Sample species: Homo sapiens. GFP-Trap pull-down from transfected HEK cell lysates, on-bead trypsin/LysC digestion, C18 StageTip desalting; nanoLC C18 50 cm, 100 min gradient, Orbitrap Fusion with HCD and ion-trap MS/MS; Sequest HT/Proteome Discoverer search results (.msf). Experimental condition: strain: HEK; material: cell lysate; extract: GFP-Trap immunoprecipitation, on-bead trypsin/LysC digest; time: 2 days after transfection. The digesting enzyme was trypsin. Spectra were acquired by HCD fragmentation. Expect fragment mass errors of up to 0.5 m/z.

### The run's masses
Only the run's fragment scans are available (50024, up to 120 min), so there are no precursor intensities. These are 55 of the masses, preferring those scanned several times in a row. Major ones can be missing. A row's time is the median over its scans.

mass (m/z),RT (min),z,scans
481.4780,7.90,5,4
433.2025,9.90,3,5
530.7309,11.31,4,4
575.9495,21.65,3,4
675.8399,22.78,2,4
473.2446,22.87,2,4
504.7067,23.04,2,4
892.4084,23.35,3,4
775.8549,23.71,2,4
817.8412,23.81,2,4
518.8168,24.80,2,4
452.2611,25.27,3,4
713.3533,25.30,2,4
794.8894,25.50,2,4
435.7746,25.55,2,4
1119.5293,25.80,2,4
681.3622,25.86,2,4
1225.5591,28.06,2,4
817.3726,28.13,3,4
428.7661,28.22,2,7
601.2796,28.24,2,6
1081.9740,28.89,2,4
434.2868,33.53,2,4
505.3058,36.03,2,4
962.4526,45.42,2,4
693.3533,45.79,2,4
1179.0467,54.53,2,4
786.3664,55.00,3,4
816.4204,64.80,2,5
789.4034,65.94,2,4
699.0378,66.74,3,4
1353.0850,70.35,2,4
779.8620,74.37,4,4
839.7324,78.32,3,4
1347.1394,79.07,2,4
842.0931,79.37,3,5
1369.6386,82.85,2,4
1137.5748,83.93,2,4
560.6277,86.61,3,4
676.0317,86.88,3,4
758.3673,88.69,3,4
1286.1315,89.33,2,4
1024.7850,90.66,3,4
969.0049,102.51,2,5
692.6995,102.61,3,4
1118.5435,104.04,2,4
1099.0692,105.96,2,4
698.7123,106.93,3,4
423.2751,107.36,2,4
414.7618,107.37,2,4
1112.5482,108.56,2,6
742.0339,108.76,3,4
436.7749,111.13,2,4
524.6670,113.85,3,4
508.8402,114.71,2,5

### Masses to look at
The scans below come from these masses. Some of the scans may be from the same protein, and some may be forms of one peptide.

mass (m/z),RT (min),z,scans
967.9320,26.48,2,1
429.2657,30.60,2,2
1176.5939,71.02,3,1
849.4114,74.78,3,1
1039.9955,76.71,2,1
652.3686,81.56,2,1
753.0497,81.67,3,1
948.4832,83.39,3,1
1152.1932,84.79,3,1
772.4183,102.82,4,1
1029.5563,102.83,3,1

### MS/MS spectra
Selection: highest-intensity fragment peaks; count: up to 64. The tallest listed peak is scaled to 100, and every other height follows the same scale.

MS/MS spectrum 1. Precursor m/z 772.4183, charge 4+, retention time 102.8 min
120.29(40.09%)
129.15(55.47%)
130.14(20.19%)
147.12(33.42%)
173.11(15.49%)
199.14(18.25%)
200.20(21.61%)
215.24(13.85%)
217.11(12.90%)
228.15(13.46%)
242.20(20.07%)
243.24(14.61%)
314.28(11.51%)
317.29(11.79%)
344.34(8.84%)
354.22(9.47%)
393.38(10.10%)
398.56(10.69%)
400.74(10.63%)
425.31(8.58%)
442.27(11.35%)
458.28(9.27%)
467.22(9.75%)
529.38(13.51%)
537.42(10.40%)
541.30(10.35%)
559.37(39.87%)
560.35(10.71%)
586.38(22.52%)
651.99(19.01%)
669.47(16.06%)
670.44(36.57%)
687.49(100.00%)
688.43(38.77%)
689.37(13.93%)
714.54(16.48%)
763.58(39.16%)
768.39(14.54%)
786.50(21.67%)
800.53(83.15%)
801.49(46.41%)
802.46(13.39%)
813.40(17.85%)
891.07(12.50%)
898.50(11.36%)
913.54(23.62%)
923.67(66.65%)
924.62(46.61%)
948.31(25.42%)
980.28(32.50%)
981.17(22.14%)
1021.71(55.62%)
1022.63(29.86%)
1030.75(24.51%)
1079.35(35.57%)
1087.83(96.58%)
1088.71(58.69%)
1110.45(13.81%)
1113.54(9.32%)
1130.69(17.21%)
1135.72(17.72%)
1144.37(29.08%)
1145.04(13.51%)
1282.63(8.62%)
Proposed peptide: TADKLQEFLQTLREGDLTNLLQNQAVK, near certain, 99%
Peak annotations: 120.29 -> imm(F), 129.15 -> y1-H2O, 147.12 -> y1, 173.11 -> b2, 228.15 -> y2-H2O, 317.29 -> y3, 344.34 -> y6(2+), 467.22 -> b8(2+), 529.38 -> b5, 541.30 -> y5-H2O, 559.37 -> y5, 560.35 -> y5 13C, 669.47 -> y6-H2O, 670.44 -> y6-NH3, 687.49 -> y6, 688.43 -> y6 13C, 786.50 -> b7, 800.53 -> y7, 801.49 -> y7 13C, 913.54 -> y8, 923.67 -> b16(2+), 980.28 -> b17(2+), 1030.75 -> b18(2+), 1087.83 -> b19(2+), 1144.37 -> b20(2+)

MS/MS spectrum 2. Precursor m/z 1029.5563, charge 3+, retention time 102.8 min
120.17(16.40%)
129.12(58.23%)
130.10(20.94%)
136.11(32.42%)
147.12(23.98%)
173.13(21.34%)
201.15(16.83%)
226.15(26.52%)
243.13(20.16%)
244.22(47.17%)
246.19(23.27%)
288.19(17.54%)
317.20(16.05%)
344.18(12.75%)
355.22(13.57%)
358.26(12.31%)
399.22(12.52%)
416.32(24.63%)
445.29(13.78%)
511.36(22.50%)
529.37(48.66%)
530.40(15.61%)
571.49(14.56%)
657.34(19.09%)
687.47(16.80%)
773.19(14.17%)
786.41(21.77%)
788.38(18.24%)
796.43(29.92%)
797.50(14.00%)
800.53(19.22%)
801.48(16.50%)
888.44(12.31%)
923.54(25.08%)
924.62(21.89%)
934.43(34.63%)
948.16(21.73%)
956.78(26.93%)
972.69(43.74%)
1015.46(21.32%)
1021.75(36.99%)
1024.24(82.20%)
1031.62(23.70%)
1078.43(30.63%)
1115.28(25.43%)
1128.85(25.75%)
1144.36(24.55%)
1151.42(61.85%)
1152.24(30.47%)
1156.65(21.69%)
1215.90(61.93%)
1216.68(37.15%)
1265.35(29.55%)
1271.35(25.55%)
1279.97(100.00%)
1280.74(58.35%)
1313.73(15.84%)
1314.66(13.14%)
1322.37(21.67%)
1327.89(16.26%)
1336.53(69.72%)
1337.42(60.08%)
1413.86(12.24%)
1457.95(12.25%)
Same neutral mass as scan 1, at another charge and at about the same time. Shared peaks include scan 1's b7, b16(2+), b20(2+), y1, y3, y6, y6(2+) and y7.
Proposed peptide: TADKLQEFLQTLREGDLTNLLQNQAVK, near certain, 99%
Peak annotations: 120.17 -> imm(F), 129.12 -> y1-H2O, 147.12 -> y1, 173.13 -> b2, 246.19 -> y2, 288.19 -> b3, 317.20 -> y3, 344.18 -> y6(2+), 399.22 -> b4-NH3, 416.32 -> b4, 445.29 -> y4, 511.36 -> b5-H2O, 529.37 -> b5, 530.40 -> b5 13C, 657.34 -> b6, 687.47 -> y6, 773.19 -> b13(2+), 786.41 -> b7, 800.53 -> y7, 923.54 -> b16(2+), 948.16 -> b25(3+) or y17-H2O(2+), 972.69 -> y25(3+), 1128.85 -> y10, 1144.36 -> b20(2+), 1151.42 -> y20(2+), 1156.65 -> b10-H2O, 1215.90 -> y21(2+), 1279.97 -> y22(2+), 1336.53 -> y23(2+), 1413.86 -> y13, 1457.95 -> y25(2+)

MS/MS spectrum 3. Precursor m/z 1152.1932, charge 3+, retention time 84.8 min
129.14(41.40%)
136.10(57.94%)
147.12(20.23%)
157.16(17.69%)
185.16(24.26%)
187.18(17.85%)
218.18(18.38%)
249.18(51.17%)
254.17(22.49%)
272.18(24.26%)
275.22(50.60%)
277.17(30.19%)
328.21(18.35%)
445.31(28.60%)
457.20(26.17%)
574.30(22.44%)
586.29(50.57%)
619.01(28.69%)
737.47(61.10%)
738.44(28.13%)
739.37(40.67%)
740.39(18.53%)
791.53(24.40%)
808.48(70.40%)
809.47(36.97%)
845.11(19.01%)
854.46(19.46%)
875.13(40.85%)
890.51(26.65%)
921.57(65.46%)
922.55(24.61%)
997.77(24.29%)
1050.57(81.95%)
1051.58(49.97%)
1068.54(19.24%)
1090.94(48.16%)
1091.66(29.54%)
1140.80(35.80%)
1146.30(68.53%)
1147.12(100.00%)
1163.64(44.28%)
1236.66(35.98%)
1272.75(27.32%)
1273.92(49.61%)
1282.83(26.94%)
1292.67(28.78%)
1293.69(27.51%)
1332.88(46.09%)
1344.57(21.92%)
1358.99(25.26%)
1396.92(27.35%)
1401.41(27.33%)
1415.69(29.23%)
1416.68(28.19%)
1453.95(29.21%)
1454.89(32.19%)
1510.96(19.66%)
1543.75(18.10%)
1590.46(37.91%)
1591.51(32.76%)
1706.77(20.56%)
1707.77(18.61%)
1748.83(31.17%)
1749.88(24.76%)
Proposed peptide: YLSNAYAREEFASTCPDDEEIELAYEQVAK, very likely, 90%
Peak annotations: 129.14 -> y1-H2O, 136.10 -> imm(Y), 147.12 -> y1, 218.18 -> y2, 249.18 -> a2, 275.22 -> b5(2+), 277.17 -> b2, 445.31 -> y4, 574.30 -> y5, 737.47 -> y6, 738.44 -> y6 13C, 791.53 -> y7-NH3, 808.48 -> y7, 809.47 -> y7 13C, 845.11 -> b15-H2O(2+), 875.13 -> y15(2+), 921.57 -> y8, 922.55 -> y8 13C, 1050.57 -> y9, 1051.58 -> y9 13C, 1068.54 -> b9, 1163.64 -> y10, 1292.67 -> y11, 1293.69 -> y11 13C, 1344.57 -> b11, 1415.69 -> b12, 1416.68 -> b12 13C, 1453.95 -> y25(2+), 1706.77 -> b15, 1707.77 -> b15 13C, 1748.83 -> y15, 1749.88 -> y15 13C

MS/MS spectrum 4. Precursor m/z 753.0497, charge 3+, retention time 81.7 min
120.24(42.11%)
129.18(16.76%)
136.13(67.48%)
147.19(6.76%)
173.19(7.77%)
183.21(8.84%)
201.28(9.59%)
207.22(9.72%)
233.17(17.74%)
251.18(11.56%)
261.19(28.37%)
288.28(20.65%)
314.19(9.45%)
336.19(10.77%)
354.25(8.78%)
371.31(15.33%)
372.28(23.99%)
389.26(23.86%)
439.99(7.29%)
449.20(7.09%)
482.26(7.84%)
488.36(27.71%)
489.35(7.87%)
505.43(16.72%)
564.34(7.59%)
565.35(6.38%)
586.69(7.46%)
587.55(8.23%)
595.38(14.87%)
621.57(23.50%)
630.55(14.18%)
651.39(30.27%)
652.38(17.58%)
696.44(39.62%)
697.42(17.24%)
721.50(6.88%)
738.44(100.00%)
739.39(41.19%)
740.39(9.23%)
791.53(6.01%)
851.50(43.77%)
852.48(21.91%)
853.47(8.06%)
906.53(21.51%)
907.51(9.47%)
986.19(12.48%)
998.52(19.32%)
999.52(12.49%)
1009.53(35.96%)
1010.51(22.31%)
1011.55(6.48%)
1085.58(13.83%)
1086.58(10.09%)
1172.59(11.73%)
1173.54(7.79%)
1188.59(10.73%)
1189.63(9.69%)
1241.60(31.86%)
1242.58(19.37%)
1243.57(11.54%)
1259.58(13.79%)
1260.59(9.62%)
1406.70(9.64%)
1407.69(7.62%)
Proposed peptide: LSGSHLTPLCYSFISYVQNK, very likely, 90%
Peak annotations: 120.24 -> imm(F), 129.18 -> y1-H2O, 136.13 -> imm(Y), 147.19 -> y1, 173.19 -> a2, 183.21 -> b2-H2O, 201.28 -> b2, 261.19 -> y2, 371.31 -> y3-H2O, 372.28 -> y3-NH3, 389.26 -> y3, 482.26 -> b5, 488.36 -> y4, 489.35 -> y4 13C, 505.43 -> b10(2+), 586.69 -> b11(2+), 595.38 -> b6, 621.57 -> b12-H2O(2+), 630.55 -> b12(2+), 651.39 -> y5, 696.44 -> b7, 697.42 -> b7 13C, 721.50 -> y6-NH3, 738.44 -> y6, 739.39 -> y6 13C, 851.50 -> y7, 852.48 -> y7 13C, 906.53 -> b9, 907.51 -> b9 13C, 998.52 -> y8, 999.52 -> y8 13C, 1009.53 -> b10, 1010.51 -> b10 13C, 1085.58 -> y9, 1086.58 -> y9 13C, 1172.59 -> b11, 1173.54 -> b11 13C, 1241.60 -> b12-H2O, 1242.58 -> b12-H2O 13C, 1259.58 -> b12, 1260.59 -> b12 13C, 1406.70 -> b13, 1407.69 -> b13 13C

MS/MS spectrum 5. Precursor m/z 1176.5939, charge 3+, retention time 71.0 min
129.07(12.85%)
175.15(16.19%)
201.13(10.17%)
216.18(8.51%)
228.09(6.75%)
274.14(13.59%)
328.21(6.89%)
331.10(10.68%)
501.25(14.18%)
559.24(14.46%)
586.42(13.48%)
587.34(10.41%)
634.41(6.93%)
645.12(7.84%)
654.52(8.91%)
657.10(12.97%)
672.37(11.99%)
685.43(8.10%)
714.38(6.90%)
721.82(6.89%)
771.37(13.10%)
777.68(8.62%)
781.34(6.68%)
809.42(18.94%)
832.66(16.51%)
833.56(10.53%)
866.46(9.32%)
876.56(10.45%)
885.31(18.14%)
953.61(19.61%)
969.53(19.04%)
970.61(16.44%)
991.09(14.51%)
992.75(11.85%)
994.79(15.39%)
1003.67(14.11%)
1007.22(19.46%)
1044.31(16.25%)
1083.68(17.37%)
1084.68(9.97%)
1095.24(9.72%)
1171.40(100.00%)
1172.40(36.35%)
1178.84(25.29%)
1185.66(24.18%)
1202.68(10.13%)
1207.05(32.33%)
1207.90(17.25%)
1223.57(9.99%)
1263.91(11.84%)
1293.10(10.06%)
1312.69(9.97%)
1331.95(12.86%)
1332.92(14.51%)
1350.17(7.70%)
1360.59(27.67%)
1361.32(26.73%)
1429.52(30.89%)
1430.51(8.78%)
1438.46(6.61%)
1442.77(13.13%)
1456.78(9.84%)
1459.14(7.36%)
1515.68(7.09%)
Proposed peptide: DLSQDIHGHLGDIDQDVEVEKTNHFAIVNLR, near certain, 99%
Peak annotations: 175.15 -> y1, 201.13 -> a2, 501.25 -> y4, 559.24 -> b5, 645.12 -> b12(2+), 657.10 -> y11(2+), 672.37 -> b6, 685.43 -> y6, 721.82 -> y12(2+), 781.34 -> a7, 809.42 -> b7, 832.66 -> y7, 833.56 -> y7 13C, 866.46 -> b8, 885.31 -> y15(2+), 969.53 -> y8, 994.79 -> b18(2+), 1003.67 -> b9, 1044.31 -> b19(2+), 1083.68 -> y9, 1084.68 -> y9 13C, 1207.05 -> y21(2+), 1223.57 -> b22(2+), 1312.69 -> y11, 1331.95 -> y23(2+), 1360.59 -> y24(2+)

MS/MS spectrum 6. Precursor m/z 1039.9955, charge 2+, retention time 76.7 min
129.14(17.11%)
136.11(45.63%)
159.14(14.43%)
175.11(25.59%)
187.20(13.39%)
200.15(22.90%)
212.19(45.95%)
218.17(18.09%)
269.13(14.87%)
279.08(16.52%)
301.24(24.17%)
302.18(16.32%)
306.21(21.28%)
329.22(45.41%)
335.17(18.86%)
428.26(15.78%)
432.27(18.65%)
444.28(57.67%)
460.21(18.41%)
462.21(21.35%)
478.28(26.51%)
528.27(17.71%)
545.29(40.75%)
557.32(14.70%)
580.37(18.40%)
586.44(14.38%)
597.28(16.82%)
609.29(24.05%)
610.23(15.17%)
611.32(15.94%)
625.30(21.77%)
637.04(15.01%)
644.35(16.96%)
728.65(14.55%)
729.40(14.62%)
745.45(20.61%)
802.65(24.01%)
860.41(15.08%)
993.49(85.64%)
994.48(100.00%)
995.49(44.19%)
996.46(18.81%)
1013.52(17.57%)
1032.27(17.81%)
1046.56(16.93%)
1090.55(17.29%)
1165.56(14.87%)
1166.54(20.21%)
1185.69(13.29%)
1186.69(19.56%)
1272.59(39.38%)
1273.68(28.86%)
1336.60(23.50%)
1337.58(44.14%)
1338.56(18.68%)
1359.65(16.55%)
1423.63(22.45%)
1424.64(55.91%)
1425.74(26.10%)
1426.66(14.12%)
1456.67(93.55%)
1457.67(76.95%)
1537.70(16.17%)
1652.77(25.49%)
Proposed peptide: GTAVVDLSGNGDPSSICTVMR, very likely, 90%
Peak annotations: 159.14 -> b2, 175.11 -> y1, 212.19 -> b3-H2O, 301.24 -> a4, 306.21 -> y2, 329.22 -> b4, 428.26 -> b5, 609.29 -> y5, 993.49 -> y9, 1090.55 -> y10-H2O, 1165.56 -> y11, 1166.54 -> b13-NH3, 1336.60 -> y13, 1423.63 -> y14

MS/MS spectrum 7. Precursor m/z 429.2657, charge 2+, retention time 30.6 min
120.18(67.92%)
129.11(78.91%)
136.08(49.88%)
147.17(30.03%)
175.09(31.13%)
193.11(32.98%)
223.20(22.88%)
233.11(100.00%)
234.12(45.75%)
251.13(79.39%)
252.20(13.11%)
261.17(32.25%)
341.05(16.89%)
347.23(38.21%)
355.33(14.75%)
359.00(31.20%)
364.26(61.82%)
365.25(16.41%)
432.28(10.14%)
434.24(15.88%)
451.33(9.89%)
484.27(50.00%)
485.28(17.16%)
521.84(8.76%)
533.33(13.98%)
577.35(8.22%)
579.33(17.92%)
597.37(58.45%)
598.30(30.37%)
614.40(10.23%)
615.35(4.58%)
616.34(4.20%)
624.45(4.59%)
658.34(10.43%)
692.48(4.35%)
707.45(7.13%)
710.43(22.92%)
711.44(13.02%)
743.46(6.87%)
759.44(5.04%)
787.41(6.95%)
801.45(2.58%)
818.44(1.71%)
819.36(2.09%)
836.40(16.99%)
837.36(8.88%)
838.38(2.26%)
Proposed peptide: FLIHLSK, near certain, 99%
Peak annotations: 129.11 -> y1-H2O, 147.17 -> y1, 233.11 -> a2, 261.17 -> b2, 347.23 -> y3, 484.27 -> y4, 485.28 -> y4 13C, 579.33 -> y5-H2O, 597.37 -> y5, 598.30 -> y5 13C, 624.45 -> b5, 692.48 -> y6-H2O, 710.43 -> y6, 711.44 -> b6

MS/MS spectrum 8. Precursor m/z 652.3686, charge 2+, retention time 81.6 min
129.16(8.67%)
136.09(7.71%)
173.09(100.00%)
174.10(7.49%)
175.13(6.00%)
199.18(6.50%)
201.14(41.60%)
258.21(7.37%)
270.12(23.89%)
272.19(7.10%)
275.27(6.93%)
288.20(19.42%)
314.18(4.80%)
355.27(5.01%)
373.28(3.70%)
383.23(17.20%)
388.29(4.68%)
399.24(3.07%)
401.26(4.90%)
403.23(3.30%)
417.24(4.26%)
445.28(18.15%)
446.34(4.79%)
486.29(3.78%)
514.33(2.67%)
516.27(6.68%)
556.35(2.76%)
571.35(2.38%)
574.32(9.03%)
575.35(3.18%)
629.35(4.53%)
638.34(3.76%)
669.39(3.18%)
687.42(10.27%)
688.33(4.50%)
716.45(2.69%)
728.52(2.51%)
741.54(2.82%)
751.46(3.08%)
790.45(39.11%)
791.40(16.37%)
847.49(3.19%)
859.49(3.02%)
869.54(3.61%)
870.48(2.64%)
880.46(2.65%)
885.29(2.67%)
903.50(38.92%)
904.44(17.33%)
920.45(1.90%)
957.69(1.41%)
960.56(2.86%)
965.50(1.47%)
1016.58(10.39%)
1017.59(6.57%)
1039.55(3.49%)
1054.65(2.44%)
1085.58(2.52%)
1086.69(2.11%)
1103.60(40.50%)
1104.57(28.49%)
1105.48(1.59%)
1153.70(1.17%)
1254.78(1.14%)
Proposed peptide: SISLLCLEGLQK, very likely, 90%
Peak annotations: 129.16 -> y1-H2O, 173.09 -> a2, 201.14 -> b2, 258.21 -> y2-NH3, 270.12 -> b3-H2O, 275.27 -> y2, 288.20 -> b3, 373.28 -> a4, 383.23 -> b4-H2O, 388.29 -> y3, 401.26 -> b4, 445.28 -> y4, 446.34 -> y4 13C, 486.29 -> a5, 514.33 -> b5, 556.35 -> y5-H2O, 574.32 -> y5, 575.35 -> y5 13C, 669.39 -> y6-H2O, 687.42 -> y6, 688.33 -> y6 13C, 790.45 -> y7, 791.40 -> y7 13C, 859.49 -> b8, 903.50 -> y8, 904.44 -> y8 13C, 1016.58 -> y9, 1017.59 -> y9 13C, 1085.58 -> y10-H2O, 1103.60 -> y10, 1104.57 -> y10 13C

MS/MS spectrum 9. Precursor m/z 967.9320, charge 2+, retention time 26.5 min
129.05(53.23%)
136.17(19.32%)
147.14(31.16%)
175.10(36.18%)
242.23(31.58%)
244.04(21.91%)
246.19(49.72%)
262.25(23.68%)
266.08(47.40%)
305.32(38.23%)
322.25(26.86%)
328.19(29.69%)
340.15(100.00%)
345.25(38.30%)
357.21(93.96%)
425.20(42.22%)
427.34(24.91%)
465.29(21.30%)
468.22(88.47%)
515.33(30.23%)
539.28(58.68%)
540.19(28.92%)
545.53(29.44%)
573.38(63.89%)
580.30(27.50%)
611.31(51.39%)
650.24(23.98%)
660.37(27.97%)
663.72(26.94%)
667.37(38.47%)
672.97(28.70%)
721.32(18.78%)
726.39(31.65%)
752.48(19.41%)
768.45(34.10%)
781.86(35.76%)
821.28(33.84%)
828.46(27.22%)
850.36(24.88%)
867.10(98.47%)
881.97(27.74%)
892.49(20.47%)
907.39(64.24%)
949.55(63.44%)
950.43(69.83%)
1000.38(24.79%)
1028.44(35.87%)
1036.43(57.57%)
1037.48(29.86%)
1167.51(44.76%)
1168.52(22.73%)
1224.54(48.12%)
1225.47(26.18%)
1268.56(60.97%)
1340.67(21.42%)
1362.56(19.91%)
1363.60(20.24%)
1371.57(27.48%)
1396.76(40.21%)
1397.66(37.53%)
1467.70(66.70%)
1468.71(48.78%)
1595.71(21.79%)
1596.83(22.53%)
Proposed peptide: AMHQAQTMEGCSSPMVVK, very likely, 90%
Peak annotations: 129.05 -> y1-H2O, 147.14 -> y1, 175.10 -> a2, 246.19 -> y2, 322.25 -> b3-H2O, 328.19 -> y3-NH3, 340.15 -> b3, 345.25 -> y3, 468.22 -> b4, 539.28 -> b5, 573.38 -> y5, 650.24 -> b6-NH3, 660.37 -> y6, 667.37 -> b6, 768.45 -> b7, 850.36 -> y8, 867.10 -> y16(2+), 907.39 -> y9, 1028.44 -> b9, 1036.43 -> y10, 1037.48 -> y10 13C, 1167.51 -> y11, 1168.52 -> y11 13C, 1268.56 -> y12, 1362.56 -> b13, 1363.60 -> b13 13C, 1396.76 -> y13, 1397.66 -> y13 13C, 1467.70 -> y14, 1468.71 -> y14 13C, 1595.71 -> y15, 1596.83 -> y15 13C

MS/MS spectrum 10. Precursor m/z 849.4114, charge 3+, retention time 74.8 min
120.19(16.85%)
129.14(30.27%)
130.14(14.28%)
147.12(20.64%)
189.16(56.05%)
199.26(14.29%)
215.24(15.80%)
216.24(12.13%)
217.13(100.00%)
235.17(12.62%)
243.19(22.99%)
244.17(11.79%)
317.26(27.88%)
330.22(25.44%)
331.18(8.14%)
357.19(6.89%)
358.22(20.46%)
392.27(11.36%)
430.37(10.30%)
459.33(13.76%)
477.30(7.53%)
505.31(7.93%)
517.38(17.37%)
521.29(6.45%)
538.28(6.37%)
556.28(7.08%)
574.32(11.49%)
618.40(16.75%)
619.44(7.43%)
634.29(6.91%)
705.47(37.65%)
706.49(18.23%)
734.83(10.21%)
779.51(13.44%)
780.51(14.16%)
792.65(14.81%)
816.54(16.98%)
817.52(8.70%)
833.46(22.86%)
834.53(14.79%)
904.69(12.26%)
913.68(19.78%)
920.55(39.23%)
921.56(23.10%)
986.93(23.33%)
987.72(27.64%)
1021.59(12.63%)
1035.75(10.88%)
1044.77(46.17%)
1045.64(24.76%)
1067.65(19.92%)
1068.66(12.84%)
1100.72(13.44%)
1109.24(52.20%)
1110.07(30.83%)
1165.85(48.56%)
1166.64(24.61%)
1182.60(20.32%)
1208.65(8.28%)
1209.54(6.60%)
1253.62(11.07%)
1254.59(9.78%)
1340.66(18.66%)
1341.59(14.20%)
Proposed peptide: SELEDFELDKSADFSQSTSIGIK, near certain, 99%
Peak annotations: 120.19 -> imm(F), 129.14 -> y1-H2O, 147.12 -> y1, 189.16 -> a2, 217.13 -> b2, 243.19 -> y2-NH3, 317.26 -> y3, 330.22 -> b3, 430.37 -> y4, 459.33 -> b4, 517.38 -> y5, 556.28 -> b5-H2O, 574.32 -> b5, 618.40 -> y6, 619.44 -> y6 13C, 705.47 -> y7, 706.49 -> y7 13C, 734.83 -> y14(2+), 792.65 -> y15(2+), 816.54 -> y8-NH3, 817.52 -> y8-NH3 13C, 833.46 -> y8, 834.53 -> y8 13C, 904.69 -> y17-H2O(2+), 913.68 -> y17(2+), 920.55 -> y9, 986.93 -> y18(2+), 1044.77 -> y19(2+), 1067.65 -> y10, 1068.66 -> y10 13C, 1109.24 -> y20(2+), 1165.85 -> y21(2+), 1182.60 -> y11, 1253.62 -> y12, 1254.59 -> y12 13C, 1340.66 -> y13, 1341.59 -> y13 13C

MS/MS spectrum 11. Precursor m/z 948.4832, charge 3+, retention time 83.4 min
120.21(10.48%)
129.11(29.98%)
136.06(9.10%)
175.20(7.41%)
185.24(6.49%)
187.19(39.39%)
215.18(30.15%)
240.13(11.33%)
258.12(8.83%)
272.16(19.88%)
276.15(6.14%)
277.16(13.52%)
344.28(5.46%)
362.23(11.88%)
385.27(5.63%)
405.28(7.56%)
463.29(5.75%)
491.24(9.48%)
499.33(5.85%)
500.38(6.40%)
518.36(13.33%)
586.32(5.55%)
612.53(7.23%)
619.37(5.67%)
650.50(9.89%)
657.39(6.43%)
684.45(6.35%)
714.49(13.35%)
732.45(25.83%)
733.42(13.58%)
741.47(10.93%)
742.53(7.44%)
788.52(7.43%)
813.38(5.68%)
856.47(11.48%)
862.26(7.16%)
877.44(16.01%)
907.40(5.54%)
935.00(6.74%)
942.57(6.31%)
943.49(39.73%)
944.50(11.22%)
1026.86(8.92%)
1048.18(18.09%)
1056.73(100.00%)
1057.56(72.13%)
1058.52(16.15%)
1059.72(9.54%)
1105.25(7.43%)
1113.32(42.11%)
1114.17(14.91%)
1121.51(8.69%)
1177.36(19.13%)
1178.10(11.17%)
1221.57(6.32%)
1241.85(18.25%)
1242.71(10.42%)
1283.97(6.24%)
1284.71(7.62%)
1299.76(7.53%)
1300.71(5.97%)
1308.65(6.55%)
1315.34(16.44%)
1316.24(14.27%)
Proposed peptide: TLFEKLPEYFFENKNSDEINIPR, near certain, 99%
Peak annotations: 120.21 -> imm(F), 136.06 -> imm(Y), 175.20 -> y1, 187.19 -> a2, 215.18 -> b2, 272.16 -> y2, 344.28 -> b3-H2O, 362.23 -> b3, 385.27 -> y3, 491.24 -> b4, 499.33 -> y4, 612.53 -> y5, 619.37 -> b5, 650.50 -> y11(2+), 714.49 -> b6-H2O, 732.45 -> b6, 733.42 -> b6 13C, 741.47 -> y6, 788.52 -> y13(2+), 856.47 -> y7, 877.44 -> y21(3+), 943.49 -> y8, 944.50 -> y8 13C, 1056.73 -> y17(2+), 1057.56 -> y9, 1058.52 -> y9 13C, 1113.32 -> y18(2+), 1121.51 -> b9, 1177.36 -> y19(2+), 1241.85 -> y20(2+), 1299.76 -> y11, 1300.71 -> y11 13C, 1315.34 -> y21(2+)

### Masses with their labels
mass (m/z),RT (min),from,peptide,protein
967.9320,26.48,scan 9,AMHQAQTMEGCSSPMVVK,CELF1
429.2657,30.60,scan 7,FLIHLSK,FANCI
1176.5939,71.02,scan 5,DLSQDIHGHLGDIDQDVEVEKTNHFAIVNLR,FANCI
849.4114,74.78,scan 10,SELEDFELDKSADFSQSTSIGIK,FANCI
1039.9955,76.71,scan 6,GTAVVDLSGNGDPSSICTVMR,RARS2
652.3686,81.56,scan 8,SISLLCLEGLQK,FANCI
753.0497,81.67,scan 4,LSGSHLTPLCYSFISYVQNK,FANCI
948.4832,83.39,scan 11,TLFEKLPEYFFENKNSDEINIPR,FANCD2
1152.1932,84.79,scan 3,YLSNAYAREEFASTCPDDEEIELAYEQVAK,CLIC1
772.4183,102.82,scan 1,TADKLQEFLQTLREGDLTNLLQNQAVK,FANCI
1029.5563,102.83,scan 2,TADKLQEFLQTLREGDLTNLLQNQAVK,FANCI

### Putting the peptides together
- Scans 1, 2, 4, 5, 7, 8 and 10: 6 peptides of Fanconi anemia group I protein (FANCI, Q9NVI1). These scans cover residues 13-39, 716-738, 903-914, 1048-1078, 1200-1219 and 1263-1269 of its 1328 residues.